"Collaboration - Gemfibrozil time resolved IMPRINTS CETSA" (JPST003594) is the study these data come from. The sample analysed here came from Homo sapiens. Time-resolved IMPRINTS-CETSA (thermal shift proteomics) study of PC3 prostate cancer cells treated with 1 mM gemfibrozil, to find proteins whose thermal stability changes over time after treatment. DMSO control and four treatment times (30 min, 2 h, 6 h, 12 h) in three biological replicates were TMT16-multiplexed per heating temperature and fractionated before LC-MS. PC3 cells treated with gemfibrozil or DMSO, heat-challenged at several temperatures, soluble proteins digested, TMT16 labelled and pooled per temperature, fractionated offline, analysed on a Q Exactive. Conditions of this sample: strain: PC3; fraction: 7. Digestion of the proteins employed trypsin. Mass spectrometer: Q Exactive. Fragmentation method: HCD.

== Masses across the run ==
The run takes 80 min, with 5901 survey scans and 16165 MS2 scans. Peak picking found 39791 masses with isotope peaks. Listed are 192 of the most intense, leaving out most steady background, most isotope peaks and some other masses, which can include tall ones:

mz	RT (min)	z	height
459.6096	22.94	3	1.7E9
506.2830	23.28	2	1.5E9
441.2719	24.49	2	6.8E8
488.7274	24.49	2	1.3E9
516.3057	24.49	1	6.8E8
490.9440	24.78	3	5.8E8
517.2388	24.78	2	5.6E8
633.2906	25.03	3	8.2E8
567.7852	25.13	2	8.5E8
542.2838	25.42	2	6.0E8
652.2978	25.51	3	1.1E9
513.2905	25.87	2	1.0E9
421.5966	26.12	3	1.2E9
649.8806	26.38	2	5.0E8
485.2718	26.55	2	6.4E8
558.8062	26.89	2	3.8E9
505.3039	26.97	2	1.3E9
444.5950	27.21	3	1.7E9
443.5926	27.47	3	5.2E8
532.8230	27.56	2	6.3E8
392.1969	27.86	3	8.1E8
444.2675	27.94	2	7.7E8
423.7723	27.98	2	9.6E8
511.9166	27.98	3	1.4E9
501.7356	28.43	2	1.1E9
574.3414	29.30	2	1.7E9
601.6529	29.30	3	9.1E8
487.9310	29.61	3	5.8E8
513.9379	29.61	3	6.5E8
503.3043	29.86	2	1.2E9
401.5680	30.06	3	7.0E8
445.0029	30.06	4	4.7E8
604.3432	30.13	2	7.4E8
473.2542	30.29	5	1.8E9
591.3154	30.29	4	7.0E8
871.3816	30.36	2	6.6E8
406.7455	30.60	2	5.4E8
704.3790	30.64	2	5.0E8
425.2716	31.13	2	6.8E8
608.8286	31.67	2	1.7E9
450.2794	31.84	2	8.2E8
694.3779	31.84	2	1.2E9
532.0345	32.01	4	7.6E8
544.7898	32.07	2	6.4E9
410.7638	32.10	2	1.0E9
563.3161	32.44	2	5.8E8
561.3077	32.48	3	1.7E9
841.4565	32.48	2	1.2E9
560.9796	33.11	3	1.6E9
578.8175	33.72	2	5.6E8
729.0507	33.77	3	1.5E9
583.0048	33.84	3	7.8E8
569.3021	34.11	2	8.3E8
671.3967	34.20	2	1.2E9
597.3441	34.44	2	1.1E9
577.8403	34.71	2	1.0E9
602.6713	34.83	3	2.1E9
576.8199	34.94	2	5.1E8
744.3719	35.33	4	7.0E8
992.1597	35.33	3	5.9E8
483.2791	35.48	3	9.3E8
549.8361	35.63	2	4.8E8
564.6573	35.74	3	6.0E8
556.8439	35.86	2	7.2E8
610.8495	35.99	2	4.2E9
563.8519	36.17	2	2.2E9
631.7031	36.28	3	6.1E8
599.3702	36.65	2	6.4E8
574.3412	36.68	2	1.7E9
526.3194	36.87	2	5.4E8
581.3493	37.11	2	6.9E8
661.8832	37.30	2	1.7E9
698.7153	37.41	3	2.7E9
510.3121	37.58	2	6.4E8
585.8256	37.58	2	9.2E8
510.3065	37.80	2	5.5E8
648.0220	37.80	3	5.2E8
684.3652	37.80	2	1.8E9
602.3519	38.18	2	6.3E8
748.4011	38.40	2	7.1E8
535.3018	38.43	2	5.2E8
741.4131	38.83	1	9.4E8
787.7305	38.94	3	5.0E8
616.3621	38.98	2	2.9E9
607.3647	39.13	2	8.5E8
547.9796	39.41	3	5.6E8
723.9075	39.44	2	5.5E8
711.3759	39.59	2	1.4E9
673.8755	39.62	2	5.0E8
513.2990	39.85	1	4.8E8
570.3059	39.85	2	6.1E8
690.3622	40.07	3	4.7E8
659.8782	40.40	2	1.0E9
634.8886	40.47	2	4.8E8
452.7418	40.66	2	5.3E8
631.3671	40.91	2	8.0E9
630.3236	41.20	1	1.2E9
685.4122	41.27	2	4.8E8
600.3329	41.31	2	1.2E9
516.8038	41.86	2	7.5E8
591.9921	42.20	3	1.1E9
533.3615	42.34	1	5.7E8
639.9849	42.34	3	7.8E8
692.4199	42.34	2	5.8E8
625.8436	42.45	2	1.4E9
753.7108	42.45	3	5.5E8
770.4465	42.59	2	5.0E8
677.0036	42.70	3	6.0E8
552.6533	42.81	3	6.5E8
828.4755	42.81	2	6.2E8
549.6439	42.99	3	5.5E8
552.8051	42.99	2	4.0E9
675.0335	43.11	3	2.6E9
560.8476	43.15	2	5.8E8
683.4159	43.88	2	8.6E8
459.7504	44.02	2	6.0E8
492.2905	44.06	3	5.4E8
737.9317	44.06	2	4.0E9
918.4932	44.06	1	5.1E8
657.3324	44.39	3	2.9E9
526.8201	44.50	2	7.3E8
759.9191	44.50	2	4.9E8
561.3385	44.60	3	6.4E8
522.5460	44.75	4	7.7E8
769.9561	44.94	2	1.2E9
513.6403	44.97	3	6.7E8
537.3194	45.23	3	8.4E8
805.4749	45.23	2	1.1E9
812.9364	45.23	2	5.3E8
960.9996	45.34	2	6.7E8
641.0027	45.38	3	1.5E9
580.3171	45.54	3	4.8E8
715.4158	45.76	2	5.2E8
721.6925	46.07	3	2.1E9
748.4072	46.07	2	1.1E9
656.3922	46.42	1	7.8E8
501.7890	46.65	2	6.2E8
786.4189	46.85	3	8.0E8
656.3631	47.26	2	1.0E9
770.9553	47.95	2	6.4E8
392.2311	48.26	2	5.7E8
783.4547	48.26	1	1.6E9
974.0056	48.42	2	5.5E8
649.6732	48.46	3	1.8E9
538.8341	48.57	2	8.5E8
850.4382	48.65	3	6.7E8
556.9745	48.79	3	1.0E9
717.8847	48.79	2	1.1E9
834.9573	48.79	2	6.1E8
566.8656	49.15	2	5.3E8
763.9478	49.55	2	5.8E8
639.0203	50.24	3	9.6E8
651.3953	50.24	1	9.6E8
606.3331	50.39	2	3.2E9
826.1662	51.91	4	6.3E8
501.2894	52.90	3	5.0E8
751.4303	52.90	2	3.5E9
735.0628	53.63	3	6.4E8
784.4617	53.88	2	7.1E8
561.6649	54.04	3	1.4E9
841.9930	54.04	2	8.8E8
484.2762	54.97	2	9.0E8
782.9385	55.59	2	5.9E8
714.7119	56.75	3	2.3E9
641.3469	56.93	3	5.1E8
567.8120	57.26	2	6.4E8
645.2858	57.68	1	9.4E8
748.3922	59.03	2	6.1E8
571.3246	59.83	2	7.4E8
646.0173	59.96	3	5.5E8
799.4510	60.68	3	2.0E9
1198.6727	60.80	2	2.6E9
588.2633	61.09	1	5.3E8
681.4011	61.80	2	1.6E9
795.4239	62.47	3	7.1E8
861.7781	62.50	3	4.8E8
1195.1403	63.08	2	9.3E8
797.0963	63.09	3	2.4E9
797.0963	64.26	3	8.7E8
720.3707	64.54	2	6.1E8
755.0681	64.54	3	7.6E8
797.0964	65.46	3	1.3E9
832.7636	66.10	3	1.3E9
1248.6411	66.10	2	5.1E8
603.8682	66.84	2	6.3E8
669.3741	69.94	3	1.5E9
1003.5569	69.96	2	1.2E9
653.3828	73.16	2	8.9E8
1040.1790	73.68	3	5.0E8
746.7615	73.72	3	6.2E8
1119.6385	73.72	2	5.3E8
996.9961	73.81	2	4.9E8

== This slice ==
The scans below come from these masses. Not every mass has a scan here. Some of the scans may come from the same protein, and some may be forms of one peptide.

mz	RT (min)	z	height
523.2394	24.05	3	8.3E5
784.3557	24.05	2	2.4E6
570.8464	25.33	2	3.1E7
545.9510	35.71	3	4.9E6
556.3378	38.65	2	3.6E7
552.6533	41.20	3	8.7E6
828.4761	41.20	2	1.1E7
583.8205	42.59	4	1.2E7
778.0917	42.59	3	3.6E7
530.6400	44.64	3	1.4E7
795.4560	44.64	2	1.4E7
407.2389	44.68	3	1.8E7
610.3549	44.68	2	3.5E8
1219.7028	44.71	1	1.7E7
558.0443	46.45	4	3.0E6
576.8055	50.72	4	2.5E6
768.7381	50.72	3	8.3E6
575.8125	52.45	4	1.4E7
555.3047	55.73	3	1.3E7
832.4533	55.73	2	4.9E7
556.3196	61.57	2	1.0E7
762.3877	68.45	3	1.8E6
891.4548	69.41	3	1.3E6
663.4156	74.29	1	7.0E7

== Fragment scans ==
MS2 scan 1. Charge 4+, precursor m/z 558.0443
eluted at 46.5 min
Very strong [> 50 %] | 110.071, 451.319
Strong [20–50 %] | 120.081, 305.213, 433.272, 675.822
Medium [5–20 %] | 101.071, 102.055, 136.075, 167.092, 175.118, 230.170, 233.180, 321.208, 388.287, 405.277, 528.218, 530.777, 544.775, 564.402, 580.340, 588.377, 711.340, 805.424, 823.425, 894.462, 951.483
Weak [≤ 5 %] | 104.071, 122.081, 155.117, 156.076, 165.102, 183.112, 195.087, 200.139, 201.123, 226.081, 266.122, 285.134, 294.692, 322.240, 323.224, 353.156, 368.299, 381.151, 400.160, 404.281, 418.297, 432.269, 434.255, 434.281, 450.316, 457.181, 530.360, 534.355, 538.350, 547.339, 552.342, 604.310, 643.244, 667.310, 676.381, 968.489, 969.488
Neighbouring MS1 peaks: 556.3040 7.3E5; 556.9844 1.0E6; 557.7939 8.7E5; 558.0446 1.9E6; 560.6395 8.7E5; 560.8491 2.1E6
Suggested sequence: [+304.2071]-QFQDAGHFDAENIK[+304.2071] with an M+1 precursor [highly likely]
From: Spectrin alpha chain, non-erythrocytic 1 (SPTAN1, Q13813)
What each peak is: 101.071: imm. Q, 102.055: imm. E, 110.071: imm. H, 120.081: imm. F, 167.092: internal-GH-CO, 195.087: internal-GH, 266.122: internal-AGH, 285.134: internal-HF, 305.213: intact tag, 381.151: internal-DAGH, 400.160: internal-HFD, 405.277: a1, 433.272: b1, 451.319: y1, 457.181: internal-GHFD, 544.775: b7^2, 552.342: a2, 564.402: y2, 580.340: b2, 667.310: b9-NH3^2, 675.822: b9^2, 711.340: b10^2, 823.425: b4, 894.462: b5, 951.483: b6

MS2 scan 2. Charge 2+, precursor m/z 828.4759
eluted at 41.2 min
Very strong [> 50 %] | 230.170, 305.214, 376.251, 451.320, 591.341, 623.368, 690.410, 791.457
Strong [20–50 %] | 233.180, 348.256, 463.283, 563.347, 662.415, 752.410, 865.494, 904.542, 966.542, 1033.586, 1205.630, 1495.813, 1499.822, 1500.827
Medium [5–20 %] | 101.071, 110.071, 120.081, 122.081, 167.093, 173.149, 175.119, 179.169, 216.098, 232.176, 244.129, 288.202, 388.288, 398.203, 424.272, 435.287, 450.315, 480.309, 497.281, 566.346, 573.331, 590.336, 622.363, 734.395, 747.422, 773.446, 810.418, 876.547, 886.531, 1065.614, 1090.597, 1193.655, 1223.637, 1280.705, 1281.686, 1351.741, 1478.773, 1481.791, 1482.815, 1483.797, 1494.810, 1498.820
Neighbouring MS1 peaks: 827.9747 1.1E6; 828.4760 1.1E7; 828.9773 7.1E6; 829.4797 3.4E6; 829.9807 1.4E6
Suggested sequence: [+304.2071]-ASQVTLEGDK[+304.2071] [almost certain]
From: Electron transfer flavoprotein subunit beta (ETFB, P38117)
What each peak is: 101.071: imm. Q, 216.098: internal-SQ, 305.214: intact tag, 348.256: a1, 376.251: b1, 435.287: a2, 451.320: y1, 463.283: b2, 563.347: a3, 566.346: y2, 573.331: b3-H2O, 591.341: b3, 623.368: y3, 662.415: a4, 690.410: b4, 734.395: y4-H2O, 752.410: y4, 773.446: b5-H2O, 791.457: b5, 865.494: y5, 876.547: a6, 886.531: b6-H2O, 904.542: b6, 966.542: y6, 1033.586: b7, 1065.614: y7, 1090.597: b8, 1205.630: b9, 1280.705: y9

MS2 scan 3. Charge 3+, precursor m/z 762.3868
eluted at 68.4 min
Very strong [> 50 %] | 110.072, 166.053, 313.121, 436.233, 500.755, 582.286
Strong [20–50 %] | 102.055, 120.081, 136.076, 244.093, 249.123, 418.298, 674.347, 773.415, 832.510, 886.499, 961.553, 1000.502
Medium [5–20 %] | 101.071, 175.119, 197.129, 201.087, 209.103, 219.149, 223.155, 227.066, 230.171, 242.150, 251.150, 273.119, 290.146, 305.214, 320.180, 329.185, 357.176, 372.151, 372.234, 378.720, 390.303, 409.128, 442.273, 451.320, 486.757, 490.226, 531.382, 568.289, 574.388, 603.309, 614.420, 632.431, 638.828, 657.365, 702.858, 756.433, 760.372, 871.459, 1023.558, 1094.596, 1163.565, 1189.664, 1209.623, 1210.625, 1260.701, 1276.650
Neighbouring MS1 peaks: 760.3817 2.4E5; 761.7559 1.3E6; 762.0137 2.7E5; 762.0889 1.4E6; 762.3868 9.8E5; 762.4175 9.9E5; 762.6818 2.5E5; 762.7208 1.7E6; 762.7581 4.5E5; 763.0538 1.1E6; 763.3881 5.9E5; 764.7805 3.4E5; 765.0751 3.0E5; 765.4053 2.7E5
Suggested sequence: [+304.2071]-HGGTVDEYLQDQLIVFM[+15.9949] [almost certain]
From: RNA 3'-terminal phosphate cyclase (RTCA, O00442)
What each peak is: 101.071: imm. Q, 102.055: imm. E, 110.072: imm. H, 120.081: imm. F, 136.076: imm. Y, 166.053: y1, 242.150: internal-LQ, 244.093: internal-QD, 249.123: y2-CH4SO, 305.214: intact tag, 313.121: y2, 320.180: b4-H2O^2, 329.185: b4^2, 357.176: internal-LQD, 372.151: internal-QDQ, 378.720: b5^2, 436.233: b6^2, 442.273: b1, 500.755: b7^2, 582.286: b8^2, 638.828: b9^2, 657.365: b4, 702.858: b10^2, 756.433: b5, 760.372: b11^2, 871.459: b6, 1000.502: b7, 1163.565: b8, 1276.650: b9

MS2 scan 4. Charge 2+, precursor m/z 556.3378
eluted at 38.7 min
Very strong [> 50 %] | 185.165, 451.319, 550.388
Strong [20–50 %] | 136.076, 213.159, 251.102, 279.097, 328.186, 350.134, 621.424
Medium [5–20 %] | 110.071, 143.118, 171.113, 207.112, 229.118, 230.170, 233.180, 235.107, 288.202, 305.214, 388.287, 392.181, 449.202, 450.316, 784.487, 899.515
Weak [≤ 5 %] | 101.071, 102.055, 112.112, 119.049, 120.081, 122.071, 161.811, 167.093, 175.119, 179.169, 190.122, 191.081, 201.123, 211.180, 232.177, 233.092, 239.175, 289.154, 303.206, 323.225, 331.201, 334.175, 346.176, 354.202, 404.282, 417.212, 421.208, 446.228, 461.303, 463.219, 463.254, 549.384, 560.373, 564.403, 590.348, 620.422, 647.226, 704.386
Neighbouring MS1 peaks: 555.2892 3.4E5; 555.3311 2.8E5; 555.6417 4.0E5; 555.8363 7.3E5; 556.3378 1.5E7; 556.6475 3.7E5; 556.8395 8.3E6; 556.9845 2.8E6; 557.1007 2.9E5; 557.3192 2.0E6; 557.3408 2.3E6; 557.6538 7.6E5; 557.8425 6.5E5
Suggested sequence: VIDYAVK[+304.2071] [highly likely]
From: Electron transfer flavoprotein subunit beta (ETFB, P38117)
What each peak is: 136.076: imm. Y, 143.118: internal-AV-CO, 171.113: internal-AV, 185.165: a2, 201.123: internal-ID-CO, 207.112: internal-YA-CO, 213.159: b2, 229.118: internal-ID, 235.107: internal-YA, 251.102: internal-DY-CO, 279.097: internal-DY, 305.214: intact tag, 328.186: b3, 334.175: internal-YAV, 350.134: internal-DYA, 392.181: internal-IDY, 449.202: internal-DYAV, 451.319: y1, 463.219: internal-IDYA, 550.388: y2, 621.424: y3, 784.487: y4, 899.515: y5

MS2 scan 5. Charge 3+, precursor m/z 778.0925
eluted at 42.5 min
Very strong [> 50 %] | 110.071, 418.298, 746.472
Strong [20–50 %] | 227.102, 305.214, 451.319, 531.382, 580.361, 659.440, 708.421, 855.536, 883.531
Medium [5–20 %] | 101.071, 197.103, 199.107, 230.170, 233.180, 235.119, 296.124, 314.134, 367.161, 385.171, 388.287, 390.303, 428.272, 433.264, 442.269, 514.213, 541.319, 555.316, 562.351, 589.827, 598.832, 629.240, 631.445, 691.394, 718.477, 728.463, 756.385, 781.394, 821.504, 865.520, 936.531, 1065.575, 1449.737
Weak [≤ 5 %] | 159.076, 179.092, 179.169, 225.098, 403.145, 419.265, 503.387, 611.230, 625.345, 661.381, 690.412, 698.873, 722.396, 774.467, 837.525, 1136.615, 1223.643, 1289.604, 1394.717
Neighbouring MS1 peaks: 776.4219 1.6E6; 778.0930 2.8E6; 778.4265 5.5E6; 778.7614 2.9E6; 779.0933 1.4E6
Suggested sequence: [+304.2071]-LIQSHPESAEDLQEK[+304.2071] [almost certain]
From: Spectrin alpha chain, non-erythrocytic 1 (SPTAN1, Q13813)
What each peak is: 101.071: imm. Q, 110.071: imm. H, 159.076: internal-SA, 197.103: internal-SH-CO, 199.107: internal-PE-CO, 225.098: internal-SH, 227.102: internal-PE, 235.119: internal-HP, 296.124: internal-PES-H2O, 305.214: intact tag, 314.134: internal-PES, 385.171: internal-PESA, 390.303: a1, 403.145: internal-SAED, 418.298: b1, 433.264: b5-H2O^2, 442.269: b5^2, 451.319: y1, 503.387: a2, 514.213: internal-PESAE, 531.382: b2, 555.316: b7^2, 562.351: y2-H2O, 580.361: y2, 589.827: b8-H2O^2, 598.832: b8^2, 625.345: b9-H2O^2, 629.240: internal-PESAED, 631.445: a3, 659.440: b3, 690.412: y3-H2O, 691.394: y3-NH3, 698.873: b10^2, 708.421: y3, 718.477: a4, 728.463: b4-H2O, 746.472: b4, 756.385: b11^2, 821.504: y4, 855.536: a5, 865.520: b5-H2O, 883.531: b5, 936.531: y5, 1065.575: y6, 1136.615: y7, 1223.643: y8, 1449.737: y10

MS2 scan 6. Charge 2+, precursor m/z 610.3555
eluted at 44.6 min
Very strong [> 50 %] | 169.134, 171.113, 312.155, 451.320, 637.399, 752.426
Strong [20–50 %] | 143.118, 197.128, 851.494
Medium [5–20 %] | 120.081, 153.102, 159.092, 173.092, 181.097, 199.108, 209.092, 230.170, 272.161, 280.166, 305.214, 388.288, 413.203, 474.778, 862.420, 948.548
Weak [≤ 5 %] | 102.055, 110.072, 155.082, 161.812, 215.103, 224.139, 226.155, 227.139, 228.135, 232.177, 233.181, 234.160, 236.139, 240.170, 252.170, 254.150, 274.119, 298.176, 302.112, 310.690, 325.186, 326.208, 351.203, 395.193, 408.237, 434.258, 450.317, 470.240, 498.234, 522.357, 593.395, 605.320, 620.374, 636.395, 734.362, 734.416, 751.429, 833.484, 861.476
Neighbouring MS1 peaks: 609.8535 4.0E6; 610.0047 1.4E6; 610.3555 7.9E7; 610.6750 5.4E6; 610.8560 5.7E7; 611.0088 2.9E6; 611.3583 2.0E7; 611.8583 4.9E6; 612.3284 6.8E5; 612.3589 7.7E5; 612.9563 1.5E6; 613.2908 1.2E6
Suggested sequence: VATPVDWK[+304.2071] [almost certain]
From: Peroxiredoxin-6 (PRDX6, P30041)
What each peak is: 143.118: a2, 153.102: b2-H2O, 155.082: internal-AT-H2O, 159.092: imm. W, 169.134: internal-PV-CO, 171.113: b2, 173.092: internal-AT, 181.097: internal-TP-H2O, 197.128: internal-PV, 199.108: internal-TP, 215.103: internal-VD, 254.150: b3-H2O, 272.161: b3, 274.119: internal-DW-CO, 280.166: internal-TPV-H2O, 298.176: internal-TPV, 302.112: internal-DW, 305.214: intact tag, 312.155: internal-PVD, 351.203: b4-H2O, 413.203: internal-TPVD, 451.320: y1, 474.778: y5^2, 498.234: internal-PVDW, 620.374: y2-NH3, 637.399: y2, 734.416: y3-H2O, 752.426: y3, 833.484: y4-H2O, 851.494: y4, 948.548: y5

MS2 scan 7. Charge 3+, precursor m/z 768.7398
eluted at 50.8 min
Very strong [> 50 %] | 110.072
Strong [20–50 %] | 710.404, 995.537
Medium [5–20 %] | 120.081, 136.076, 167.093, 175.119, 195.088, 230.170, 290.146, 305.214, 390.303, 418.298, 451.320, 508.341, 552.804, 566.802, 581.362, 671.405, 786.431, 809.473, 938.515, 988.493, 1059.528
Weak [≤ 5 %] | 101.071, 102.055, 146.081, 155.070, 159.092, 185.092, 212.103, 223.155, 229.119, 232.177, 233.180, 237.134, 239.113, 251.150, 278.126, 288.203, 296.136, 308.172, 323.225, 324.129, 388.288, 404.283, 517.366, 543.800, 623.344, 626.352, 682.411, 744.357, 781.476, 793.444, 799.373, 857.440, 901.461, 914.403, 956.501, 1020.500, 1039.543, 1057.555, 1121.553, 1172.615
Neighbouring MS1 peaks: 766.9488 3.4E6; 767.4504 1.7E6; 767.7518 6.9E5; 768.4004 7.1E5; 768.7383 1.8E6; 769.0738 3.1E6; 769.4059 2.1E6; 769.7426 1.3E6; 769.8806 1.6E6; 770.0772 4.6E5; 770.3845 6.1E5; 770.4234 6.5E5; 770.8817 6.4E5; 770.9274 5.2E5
Suggested sequence: [+304.2071]-LYEVEGHLASDDYGK[+304.2071] [almost certain]
From: Spectrin alpha chain, non-erythrocytic 1 (SPTAN1, Q13813)
What each peak is: 102.055: imm. E, 110.072: imm. H, 136.076: imm. Y, 167.093: internal-GH-CO, 195.088: internal-GH, 223.155: internal-HL-CO, 229.119: internal-EV, 251.150: internal-HL, 305.214: intact tag, 308.172: internal-GHL, 324.129: internal-EGH, 390.303: a1, 418.298: b1, 451.320: y1, 508.341: y2, 566.802: b7^2, 581.362: b2, 623.344: b8^2, 671.405: y3, 682.411: a3, 710.404: b3, 781.476: a4, 786.431: y4, 809.473: b4, 901.461: y5, 938.515: b5, 988.493: y6, 995.537: b6, 1059.528: y7, 1172.615: y8

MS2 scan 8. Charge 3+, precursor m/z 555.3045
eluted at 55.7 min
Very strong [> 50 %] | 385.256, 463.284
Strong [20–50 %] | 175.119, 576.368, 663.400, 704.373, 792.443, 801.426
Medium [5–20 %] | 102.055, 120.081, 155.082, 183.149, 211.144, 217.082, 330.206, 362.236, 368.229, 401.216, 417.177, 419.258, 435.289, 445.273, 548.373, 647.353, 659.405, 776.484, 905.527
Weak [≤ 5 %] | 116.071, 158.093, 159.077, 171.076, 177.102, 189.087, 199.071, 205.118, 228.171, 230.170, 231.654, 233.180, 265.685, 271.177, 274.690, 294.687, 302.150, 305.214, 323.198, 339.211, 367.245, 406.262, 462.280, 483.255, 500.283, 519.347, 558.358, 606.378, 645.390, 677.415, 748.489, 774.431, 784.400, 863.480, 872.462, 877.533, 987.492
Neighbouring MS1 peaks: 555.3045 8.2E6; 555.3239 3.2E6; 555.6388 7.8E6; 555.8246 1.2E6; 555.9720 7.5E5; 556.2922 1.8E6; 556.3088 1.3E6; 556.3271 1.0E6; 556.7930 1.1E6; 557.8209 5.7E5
Suggested sequence: [+304.2071]-GTITDAPGFDPLR [almost certain]
From: Annexin A11 (ANXA11, P50995)
What each peak is: 120.081: imm. F, 155.082: internal-PG, 158.093: y1-NH3, 175.119: y1, 183.149: internal-PL-CO, 189.087: internal-TD-CO, 199.071: internal-TD-H2O, 211.144: internal-PL, 217.082: internal-TD, 271.177: y2-NH3, 302.150: internal-PGF, 305.214: intact tag, 362.236: b1, 367.245: y3-H2O, 368.229: y3-NH3, 385.256: y3, 401.216: y7^2, 417.177: internal-PGFD, 435.289: a2, 445.273: b2-H2O, 463.284: b2, 483.255: y4-NH3, 500.283: y4, 548.373: a3, 558.358: b3-H2O, 576.368: b3, 647.353: y5, 659.405: b4-H2O, 677.415: b4, 704.373: y6, 774.431: b5-H2O, 784.400: y7-NH3, 792.443: b5, 801.426: y7, 863.480: b6, 872.462: y8, 987.492: y9

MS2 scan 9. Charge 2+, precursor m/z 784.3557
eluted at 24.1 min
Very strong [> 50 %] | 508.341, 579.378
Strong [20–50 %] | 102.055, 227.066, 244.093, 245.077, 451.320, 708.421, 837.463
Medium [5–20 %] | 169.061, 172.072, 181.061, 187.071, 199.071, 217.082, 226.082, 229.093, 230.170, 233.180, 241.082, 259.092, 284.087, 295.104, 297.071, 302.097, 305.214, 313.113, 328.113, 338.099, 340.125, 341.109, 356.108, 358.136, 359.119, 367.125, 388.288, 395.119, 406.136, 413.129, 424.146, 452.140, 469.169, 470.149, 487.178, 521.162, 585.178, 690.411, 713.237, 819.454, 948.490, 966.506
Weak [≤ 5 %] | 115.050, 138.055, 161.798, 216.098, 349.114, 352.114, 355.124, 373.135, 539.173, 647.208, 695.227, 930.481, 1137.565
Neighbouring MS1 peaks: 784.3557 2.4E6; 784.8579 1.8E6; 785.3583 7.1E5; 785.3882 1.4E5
Suggested sequence: EDEGGNEEEAGK[+304.2071] [almost certain]
From: High mobility group nucleosome-binding domain-containing protein 5 (HMGN5, P82970)
What each peak is: 102.055: a1, 115.050: internal-GG, 169.061: internal-EG-H2O, 172.072: internal-GN, 187.071: internal-EG, 216.098: internal-NE-CO, 217.082: a2, 226.082: internal-NE-H2O, 227.066: b2-H2O, 229.093: internal-GGN, 241.082: internal-EE-H2O, 244.093: internal-NE, 245.077: b2, 259.092: internal-EE, 284.087: internal-DEG-H2O, 302.097: internal-DEG, 305.214: intact tag, 355.124: internal-NEE-H2O, 356.108: b3-H2O, 358.136: internal-EGGN, 359.119: internal-DEGG, 373.135: internal-NEE, 413.129: b4-H2O, 451.320: y1, 470.149: b5-H2O, 508.341: y2, 579.378: y3, 585.178: b6-NH3, 690.411: y4-H2O, 708.421: y4, 713.237: b7-H2O, 819.454: y5-H2O, 837.463: y5, 948.490: y6-H2O, 966.506: y6, 1137.565: y8

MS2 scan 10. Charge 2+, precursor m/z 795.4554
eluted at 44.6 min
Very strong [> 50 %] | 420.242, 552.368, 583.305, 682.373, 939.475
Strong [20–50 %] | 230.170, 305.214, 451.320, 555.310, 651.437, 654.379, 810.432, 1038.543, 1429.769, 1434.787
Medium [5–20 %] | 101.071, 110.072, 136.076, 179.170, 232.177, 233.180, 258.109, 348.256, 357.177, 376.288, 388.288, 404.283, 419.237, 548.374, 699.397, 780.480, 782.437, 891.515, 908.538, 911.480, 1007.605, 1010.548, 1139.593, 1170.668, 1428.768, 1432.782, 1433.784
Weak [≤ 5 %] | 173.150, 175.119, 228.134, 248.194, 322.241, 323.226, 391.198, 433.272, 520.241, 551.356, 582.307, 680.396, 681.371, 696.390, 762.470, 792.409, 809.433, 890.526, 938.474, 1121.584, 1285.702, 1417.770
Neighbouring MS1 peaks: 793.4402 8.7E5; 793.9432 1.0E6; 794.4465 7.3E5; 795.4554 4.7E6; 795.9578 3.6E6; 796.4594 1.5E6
Suggested sequence: [+304.2071]-DYVQEVTK[+304.2071] [almost certain]
From: Phosducin-like protein 3 (PDCL3, Q9H2J4)
What each peak is: 101.071: imm. Q, 136.076: imm. Y, 228.134: internal-VQ, 258.109: internal-QE, 305.214: intact tag, 357.177: internal-VQE, 391.198: internal-YVQ, 420.242: b1, 451.320: y1, 520.241: internal-YVQE, 552.368: y2, 555.310: a2, 583.305: b2, 651.437: y3, 654.379: a3, 682.373: b3, 762.470: y4-H2O, 780.480: y4, 782.437: a4, 810.432: b4, 890.526: y5-H2O, 891.515: y5-NH3, 908.538: y5, 911.480: a5, 939.475: b5, 1007.605: y6, 1010.548: a6, 1038.543: b6, 1121.584: b7-H2O, 1139.593: b7, 1170.668: y7

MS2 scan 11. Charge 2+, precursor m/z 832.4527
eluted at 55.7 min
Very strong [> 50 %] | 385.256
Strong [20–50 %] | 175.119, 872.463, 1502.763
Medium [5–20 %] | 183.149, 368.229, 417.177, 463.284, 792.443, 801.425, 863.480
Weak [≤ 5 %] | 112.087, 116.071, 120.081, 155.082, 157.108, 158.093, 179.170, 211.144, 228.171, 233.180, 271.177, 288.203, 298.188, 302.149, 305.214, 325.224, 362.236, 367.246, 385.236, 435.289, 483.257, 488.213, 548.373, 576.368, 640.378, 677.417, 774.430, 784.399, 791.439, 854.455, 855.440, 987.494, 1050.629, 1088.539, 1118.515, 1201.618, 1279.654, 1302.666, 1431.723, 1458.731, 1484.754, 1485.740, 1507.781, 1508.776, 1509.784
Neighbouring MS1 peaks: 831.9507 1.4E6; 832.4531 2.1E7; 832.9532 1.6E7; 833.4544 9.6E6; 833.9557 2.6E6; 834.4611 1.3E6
The same neutral mass as scan 8, at another charge and at about the same time. Recurring here: scan 8's b4, b5, b6, y1, y3, y7, y8 and y9.
Suggested sequence: [+304.2071]-GTITDAPGFDPLR [almost certain]
From: Annexin A11 (ANXA11, P50995)
What each peak is: 112.087: imm. R-NH3, 120.081: imm. F, 155.082: internal-PG, 157.108: y1-H2O, 158.093: y1-NH3, 175.119: y1, 183.149: internal-PL-CO, 211.144: internal-PL, 271.177: y2-NH3, 288.203: y2, 302.149: internal-PGF, 305.214: intact tag, 362.236: b1, 367.246: y3-H2O, 368.229: y3-NH3, 385.256: y3, 417.177: internal-PGFD, 435.289: a2, 463.284: b2, 483.257: y4-NH3, 548.373: a3, 576.368: b3, 677.417: b4, 774.430: b5-H2O, 784.399: y7-NH3, 792.443: b5, 801.425: y7, 854.455: y8-H2O, 855.440: y8-NH3, 863.480: b6, 872.463: y8, 987.494: y9, 1088.539: y10, 1201.618: y11, 1279.654: b10, 1302.666: y12

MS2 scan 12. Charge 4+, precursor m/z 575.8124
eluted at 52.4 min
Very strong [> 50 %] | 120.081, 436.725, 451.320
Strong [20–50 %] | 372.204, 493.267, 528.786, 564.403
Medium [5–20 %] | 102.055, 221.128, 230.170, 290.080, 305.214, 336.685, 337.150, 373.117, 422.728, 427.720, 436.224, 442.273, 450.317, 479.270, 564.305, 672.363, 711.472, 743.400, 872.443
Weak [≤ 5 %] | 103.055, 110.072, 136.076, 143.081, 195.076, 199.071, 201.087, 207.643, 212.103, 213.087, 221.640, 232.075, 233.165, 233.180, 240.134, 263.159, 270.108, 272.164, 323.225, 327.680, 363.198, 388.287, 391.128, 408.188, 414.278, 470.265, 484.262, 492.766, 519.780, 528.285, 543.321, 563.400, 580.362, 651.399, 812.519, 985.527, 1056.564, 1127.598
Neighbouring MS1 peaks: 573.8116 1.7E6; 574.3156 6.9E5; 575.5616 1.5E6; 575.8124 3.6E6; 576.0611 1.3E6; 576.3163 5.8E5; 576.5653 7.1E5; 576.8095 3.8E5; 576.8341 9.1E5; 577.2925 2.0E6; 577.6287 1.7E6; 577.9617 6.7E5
Suggested sequence: [+304.2071]-HTEAEIAAAC[+57.0215]ETFLK[+304.2071] with an M+1 precursor [almost certain]
From: Alpha-ketoglutarate-dependent dioxygenase FTO (FTO, Q9C0B1)
What each peak is: 102.055: imm. E, 110.072: imm. H, 120.081: imm. F, 143.081: internal-AA, 201.087: internal-EA, 221.640: b1^2, 232.075: internal-AC[+57.0215], 263.159: b2-H2O^2, 272.164: b2^2, 290.080: internal-C[+57.0215]E, 305.214: intact tag, 327.680: b3-H2O^2, 336.685: b3^2, 363.198: b4-H2O^2, 372.204: b4^2, 373.117: internal-C[+57.0215]ET-H2O, 391.128: internal-C[+57.0215]ET, 414.278: a1, 427.720: b5-H2O^2, 436.725: b5^2, 442.273: b1, 451.320: y1, 484.262: b6-H2O^2, 493.267: b6^2, 519.780: b7-H2O^2, 528.786: b7^2, 543.321: b2, 564.305: b8^2, 564.403: y2, 672.363: b3, 711.472: y3, 743.400: b4, 812.519: y4, 872.443: b5, 985.527: b6, 1056.564: b7, 1127.598: b8

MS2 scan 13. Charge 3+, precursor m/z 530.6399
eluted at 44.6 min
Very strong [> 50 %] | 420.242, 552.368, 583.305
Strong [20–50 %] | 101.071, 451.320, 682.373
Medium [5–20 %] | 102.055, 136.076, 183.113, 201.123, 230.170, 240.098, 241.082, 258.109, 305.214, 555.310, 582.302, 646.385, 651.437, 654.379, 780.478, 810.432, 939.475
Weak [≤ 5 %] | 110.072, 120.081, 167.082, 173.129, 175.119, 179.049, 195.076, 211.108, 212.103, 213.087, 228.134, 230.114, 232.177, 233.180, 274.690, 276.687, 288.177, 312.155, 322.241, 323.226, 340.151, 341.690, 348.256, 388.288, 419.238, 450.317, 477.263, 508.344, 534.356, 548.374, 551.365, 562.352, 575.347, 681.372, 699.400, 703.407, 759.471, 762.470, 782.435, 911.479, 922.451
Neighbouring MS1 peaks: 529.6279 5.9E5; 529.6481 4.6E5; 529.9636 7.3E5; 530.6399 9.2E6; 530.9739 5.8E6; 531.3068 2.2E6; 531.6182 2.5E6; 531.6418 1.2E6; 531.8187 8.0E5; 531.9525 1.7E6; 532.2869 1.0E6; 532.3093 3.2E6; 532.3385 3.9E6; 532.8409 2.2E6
Same neutral mass as scan 10, at another charge and at about the same time. Shared peaks include that scan's b2, b3, b4, b5, y1, y2, y3 and y4.
Suggested sequence: [+304.2071]-DYVQEVTK[+304.2071] [almost certain]
From: Phosducin-like protein 3 (PDCL3, Q9H2J4)
What each peak is: 101.071: imm. Q, 102.055: imm. E, 136.076: imm. Y, 173.129: internal-VT-CO, 183.113: internal-VT-H2O, 201.123: internal-VT, 228.134: internal-VQ, 230.114: internal-QE-CO, 240.098: internal-QE-H2O, 258.109: internal-QE, 276.687: y2^2, 305.214: intact tag, 420.242: b1, 451.320: y1, 534.356: y2-H2O, 552.368: y2, 555.310: a2, 583.305: b2, 651.437: y3, 654.379: a3, 682.373: b3, 762.470: y4-H2O, 780.478: y4, 782.435: a4, 810.432: b4, 911.479: a5, 922.451: b5-NH3, 939.475: b5

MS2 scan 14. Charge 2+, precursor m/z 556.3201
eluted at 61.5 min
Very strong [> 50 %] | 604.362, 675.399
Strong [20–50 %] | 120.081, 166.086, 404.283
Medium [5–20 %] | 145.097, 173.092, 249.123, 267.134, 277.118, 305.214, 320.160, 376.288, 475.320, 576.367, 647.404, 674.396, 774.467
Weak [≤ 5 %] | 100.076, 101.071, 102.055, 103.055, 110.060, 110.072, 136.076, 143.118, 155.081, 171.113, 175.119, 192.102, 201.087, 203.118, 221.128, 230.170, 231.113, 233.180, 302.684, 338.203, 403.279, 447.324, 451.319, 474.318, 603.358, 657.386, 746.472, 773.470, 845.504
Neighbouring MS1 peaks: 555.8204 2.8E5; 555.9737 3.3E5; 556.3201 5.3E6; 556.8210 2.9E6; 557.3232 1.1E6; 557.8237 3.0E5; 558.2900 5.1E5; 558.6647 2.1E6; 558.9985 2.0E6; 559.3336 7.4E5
Suggested sequence: [+304.2071]-VAEAVATF [almost certain]
From: Protein phosphatase methylesterase 1 (PPME1, Q9Y570)
What each peak is: 102.055: imm. E, 120.081: imm. F, 143.118: internal-AV-CO, 145.097: internal-AT-CO, 155.081: internal-AT-H2O, 166.086: y1, 171.113: internal-AV, 173.092: internal-AT, 201.087: internal-AE, 249.123: y2-H2O, 267.134: y2, 305.214: intact tag, 320.160: y3-H2O, 376.288: a1, 404.283: b1, 447.324: a2, 475.320: b2, 576.367: a3, 604.362: b3, 647.404: a4, 657.386: b4-H2O, 675.399: b4, 746.472: a5, 774.467: b5, 845.504: b6

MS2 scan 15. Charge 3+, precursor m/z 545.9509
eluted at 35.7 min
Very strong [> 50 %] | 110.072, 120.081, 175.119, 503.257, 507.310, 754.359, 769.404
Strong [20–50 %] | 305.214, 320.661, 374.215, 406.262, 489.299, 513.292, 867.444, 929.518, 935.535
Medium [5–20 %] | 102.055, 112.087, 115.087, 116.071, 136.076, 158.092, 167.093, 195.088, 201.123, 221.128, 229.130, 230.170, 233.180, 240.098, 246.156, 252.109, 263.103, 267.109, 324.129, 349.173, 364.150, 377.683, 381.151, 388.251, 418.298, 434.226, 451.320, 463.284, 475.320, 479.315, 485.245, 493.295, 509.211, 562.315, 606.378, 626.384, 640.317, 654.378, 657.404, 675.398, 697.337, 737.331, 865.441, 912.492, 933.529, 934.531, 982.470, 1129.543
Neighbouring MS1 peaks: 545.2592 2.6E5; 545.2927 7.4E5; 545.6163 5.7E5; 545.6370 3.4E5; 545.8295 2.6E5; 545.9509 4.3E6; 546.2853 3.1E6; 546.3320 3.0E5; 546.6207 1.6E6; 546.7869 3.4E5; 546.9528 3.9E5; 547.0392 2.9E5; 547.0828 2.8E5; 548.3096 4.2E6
Suggested sequence: [+304.2071]-TTFDLGGHEQAR [almost certain]
From: Small COPII coat GTPase SAR1A (SAR1A, Q9NR31)
What each peak is: 102.055: imm. E, 110.072: imm. H, 112.087: imm. R-NH3, 120.081: imm. F, 158.092: y1-NH3, 167.093: internal-GH-CO, 175.119: y1, 195.088: internal-GH, 229.130: y2-NH3, 246.156: y2, 252.109: internal-GGH, 263.103: internal-FD, 267.109: internal-HE, 305.214: intact tag, 320.661: y5^2, 324.129: internal-GHE, 349.173: y6^2, 364.150: internal-TFD, 374.215: y3, 377.683: y7^2, 381.151: internal-GGHE, 406.262: b1, 434.226: y8^2, 479.315: a2, 485.245: y4-H2O, 489.299: b2-H2O, 503.257: y4, 507.310: b2, 626.384: a3, 640.317: y5, 654.378: b3, 697.337: y6, 737.331: y7-NH3, 754.359: y7, 769.404: b4, 867.444: y8, 982.470: y9, 1129.543: y10

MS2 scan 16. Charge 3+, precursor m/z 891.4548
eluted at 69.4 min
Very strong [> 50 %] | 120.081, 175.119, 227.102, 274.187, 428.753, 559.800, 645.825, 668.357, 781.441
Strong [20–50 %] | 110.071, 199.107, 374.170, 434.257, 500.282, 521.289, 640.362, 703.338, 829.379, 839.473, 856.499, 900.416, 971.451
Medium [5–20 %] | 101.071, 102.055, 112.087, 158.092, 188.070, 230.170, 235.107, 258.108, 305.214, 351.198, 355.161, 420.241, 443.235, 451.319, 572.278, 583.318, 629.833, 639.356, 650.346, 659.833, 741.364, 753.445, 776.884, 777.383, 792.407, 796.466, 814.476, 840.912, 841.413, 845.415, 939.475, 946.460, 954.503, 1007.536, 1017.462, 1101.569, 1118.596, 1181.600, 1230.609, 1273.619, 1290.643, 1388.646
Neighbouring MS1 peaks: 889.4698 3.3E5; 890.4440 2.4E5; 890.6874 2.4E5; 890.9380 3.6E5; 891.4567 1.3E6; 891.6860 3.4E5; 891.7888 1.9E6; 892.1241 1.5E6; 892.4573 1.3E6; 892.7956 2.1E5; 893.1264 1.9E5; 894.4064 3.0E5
Suggested sequence: [+304.2071]-ESFLPEFIN[+0.9840]GDFDSIRPEVR [almost certain]
From: Thiamine pyrophosphokinase 1 (TPK1, Q9H3S4)
What each peak is: 102.055: imm. E, 112.087: imm. R-NH3, 120.081: imm. F, 158.092: y1-NH3, 175.119: y1, 199.107: internal-PE-CO, 227.102: internal-PE, 235.107: internal-SF, 274.187: y2, 305.214: intact tag, 374.170: internal-PEF, 420.241: y7-NH3^2, 428.753: y7^2, 434.257: b1, 500.282: y4, 521.289: b2, 559.800: y9^2, 639.356: y5-NH3, 640.362: a3, 645.825: y11^2, 650.346: b3-H2O, 668.357: b3, 703.338: y12^2, 753.445: a4, 781.441: b4, 839.473: y7-NH3, 856.499: y7, 946.460: y16^2, 954.503: y8-NH3, 1007.536: b6, 1101.569: y9-NH3, 1118.596: y9, 1273.619: y11-NH3, 1290.643: y11, 1388.646: y12-NH3

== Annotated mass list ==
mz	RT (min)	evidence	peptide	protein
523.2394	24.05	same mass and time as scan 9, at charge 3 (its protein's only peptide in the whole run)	EDEGGNEEEAGK[+304.2071]	HMGN5 (rests on one peptide)
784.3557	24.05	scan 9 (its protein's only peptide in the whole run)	EDEGGNEEEAGK[+304.2071]	HMGN5 (rests on one peptide)
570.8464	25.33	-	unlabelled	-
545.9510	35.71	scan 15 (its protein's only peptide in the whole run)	[+304.2071]-TTFDLGGHEQAR	SAR1A (rests on one peptide)
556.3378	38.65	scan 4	VIDYAVK[+304.2071]	ETFB
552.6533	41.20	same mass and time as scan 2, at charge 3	[+304.2071]-ASQVTLEGDK[+304.2071]	ETFB
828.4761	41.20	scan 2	[+304.2071]-ASQVTLEGDK[+304.2071]	ETFB
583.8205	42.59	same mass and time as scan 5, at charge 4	[+304.2071]-LIQSHPESAEDLQEK[+304.2071]	SPTAN1
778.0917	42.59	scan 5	[+304.2071]-LIQSHPESAEDLQEK[+304.2071]	SPTAN1
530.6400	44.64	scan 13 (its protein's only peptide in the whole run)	[+304.2071]-DYVQEVTK[+304.2071]	PDCL3 (rests on one peptide)
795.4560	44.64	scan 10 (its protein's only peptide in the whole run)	[+304.2071]-DYVQEVTK[+304.2071]	PDCL3 (rests on one peptide)
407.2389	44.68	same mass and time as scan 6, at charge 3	VATPVDWK[+304.2071]	PRDX6
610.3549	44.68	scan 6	VATPVDWK[+304.2071]	PRDX6
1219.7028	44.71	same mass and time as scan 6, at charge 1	VATPVDWK[+304.2071]	PRDX6
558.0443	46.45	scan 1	[+304.2071]-QFQDAGHFDAENIK[+304.2071] with an M+1 precursor	SPTAN1
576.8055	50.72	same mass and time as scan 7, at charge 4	[+304.2071]-LYEVEGHLASDDYGK[+304.2071]	SPTAN1
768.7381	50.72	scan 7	[+304.2071]-LYEVEGHLASDDYGK[+304.2071]	SPTAN1
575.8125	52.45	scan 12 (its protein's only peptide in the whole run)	[+304.2071]-HTEAEIAAAC[+57.0215]ETFLK[+304.2071] with an M+1 precursor	FTO (rests on one peptide)
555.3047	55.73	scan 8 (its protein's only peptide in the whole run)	[+304.2071]-GTITDAPGFDPLR	ANXA11 (rests on one peptide)
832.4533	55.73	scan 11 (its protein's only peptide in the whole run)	[+304.2071]-GTITDAPGFDPLR	ANXA11 (rests on one peptide)
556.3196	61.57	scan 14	[+304.2071]-VAEAVATF	PPME1
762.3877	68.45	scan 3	[+304.2071]-HGGTVDEYLQDQLIVFM[+15.9949]	RTCA
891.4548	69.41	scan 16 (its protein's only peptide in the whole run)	[+304.2071]-ESFLPEFIN[+0.9840]GDFDSIRPEVR	TPK1 (rests on one peptide)
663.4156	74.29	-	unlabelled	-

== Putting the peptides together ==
- Scans 1, 5 and 7: 3 peptides of Spectrin alpha chain, non-erythrocytic 1 (SPTAN1, Q13813). These scans cover residues 694-708, 743-756 and 1299-1313 of its 2472 residues.
- Scans 2 and 4: 2 peptides of Electron transfer flavoprotein subunit beta (ETFB, P38117). These scans cover residues 13-19 and 150-159 of its 255 residues.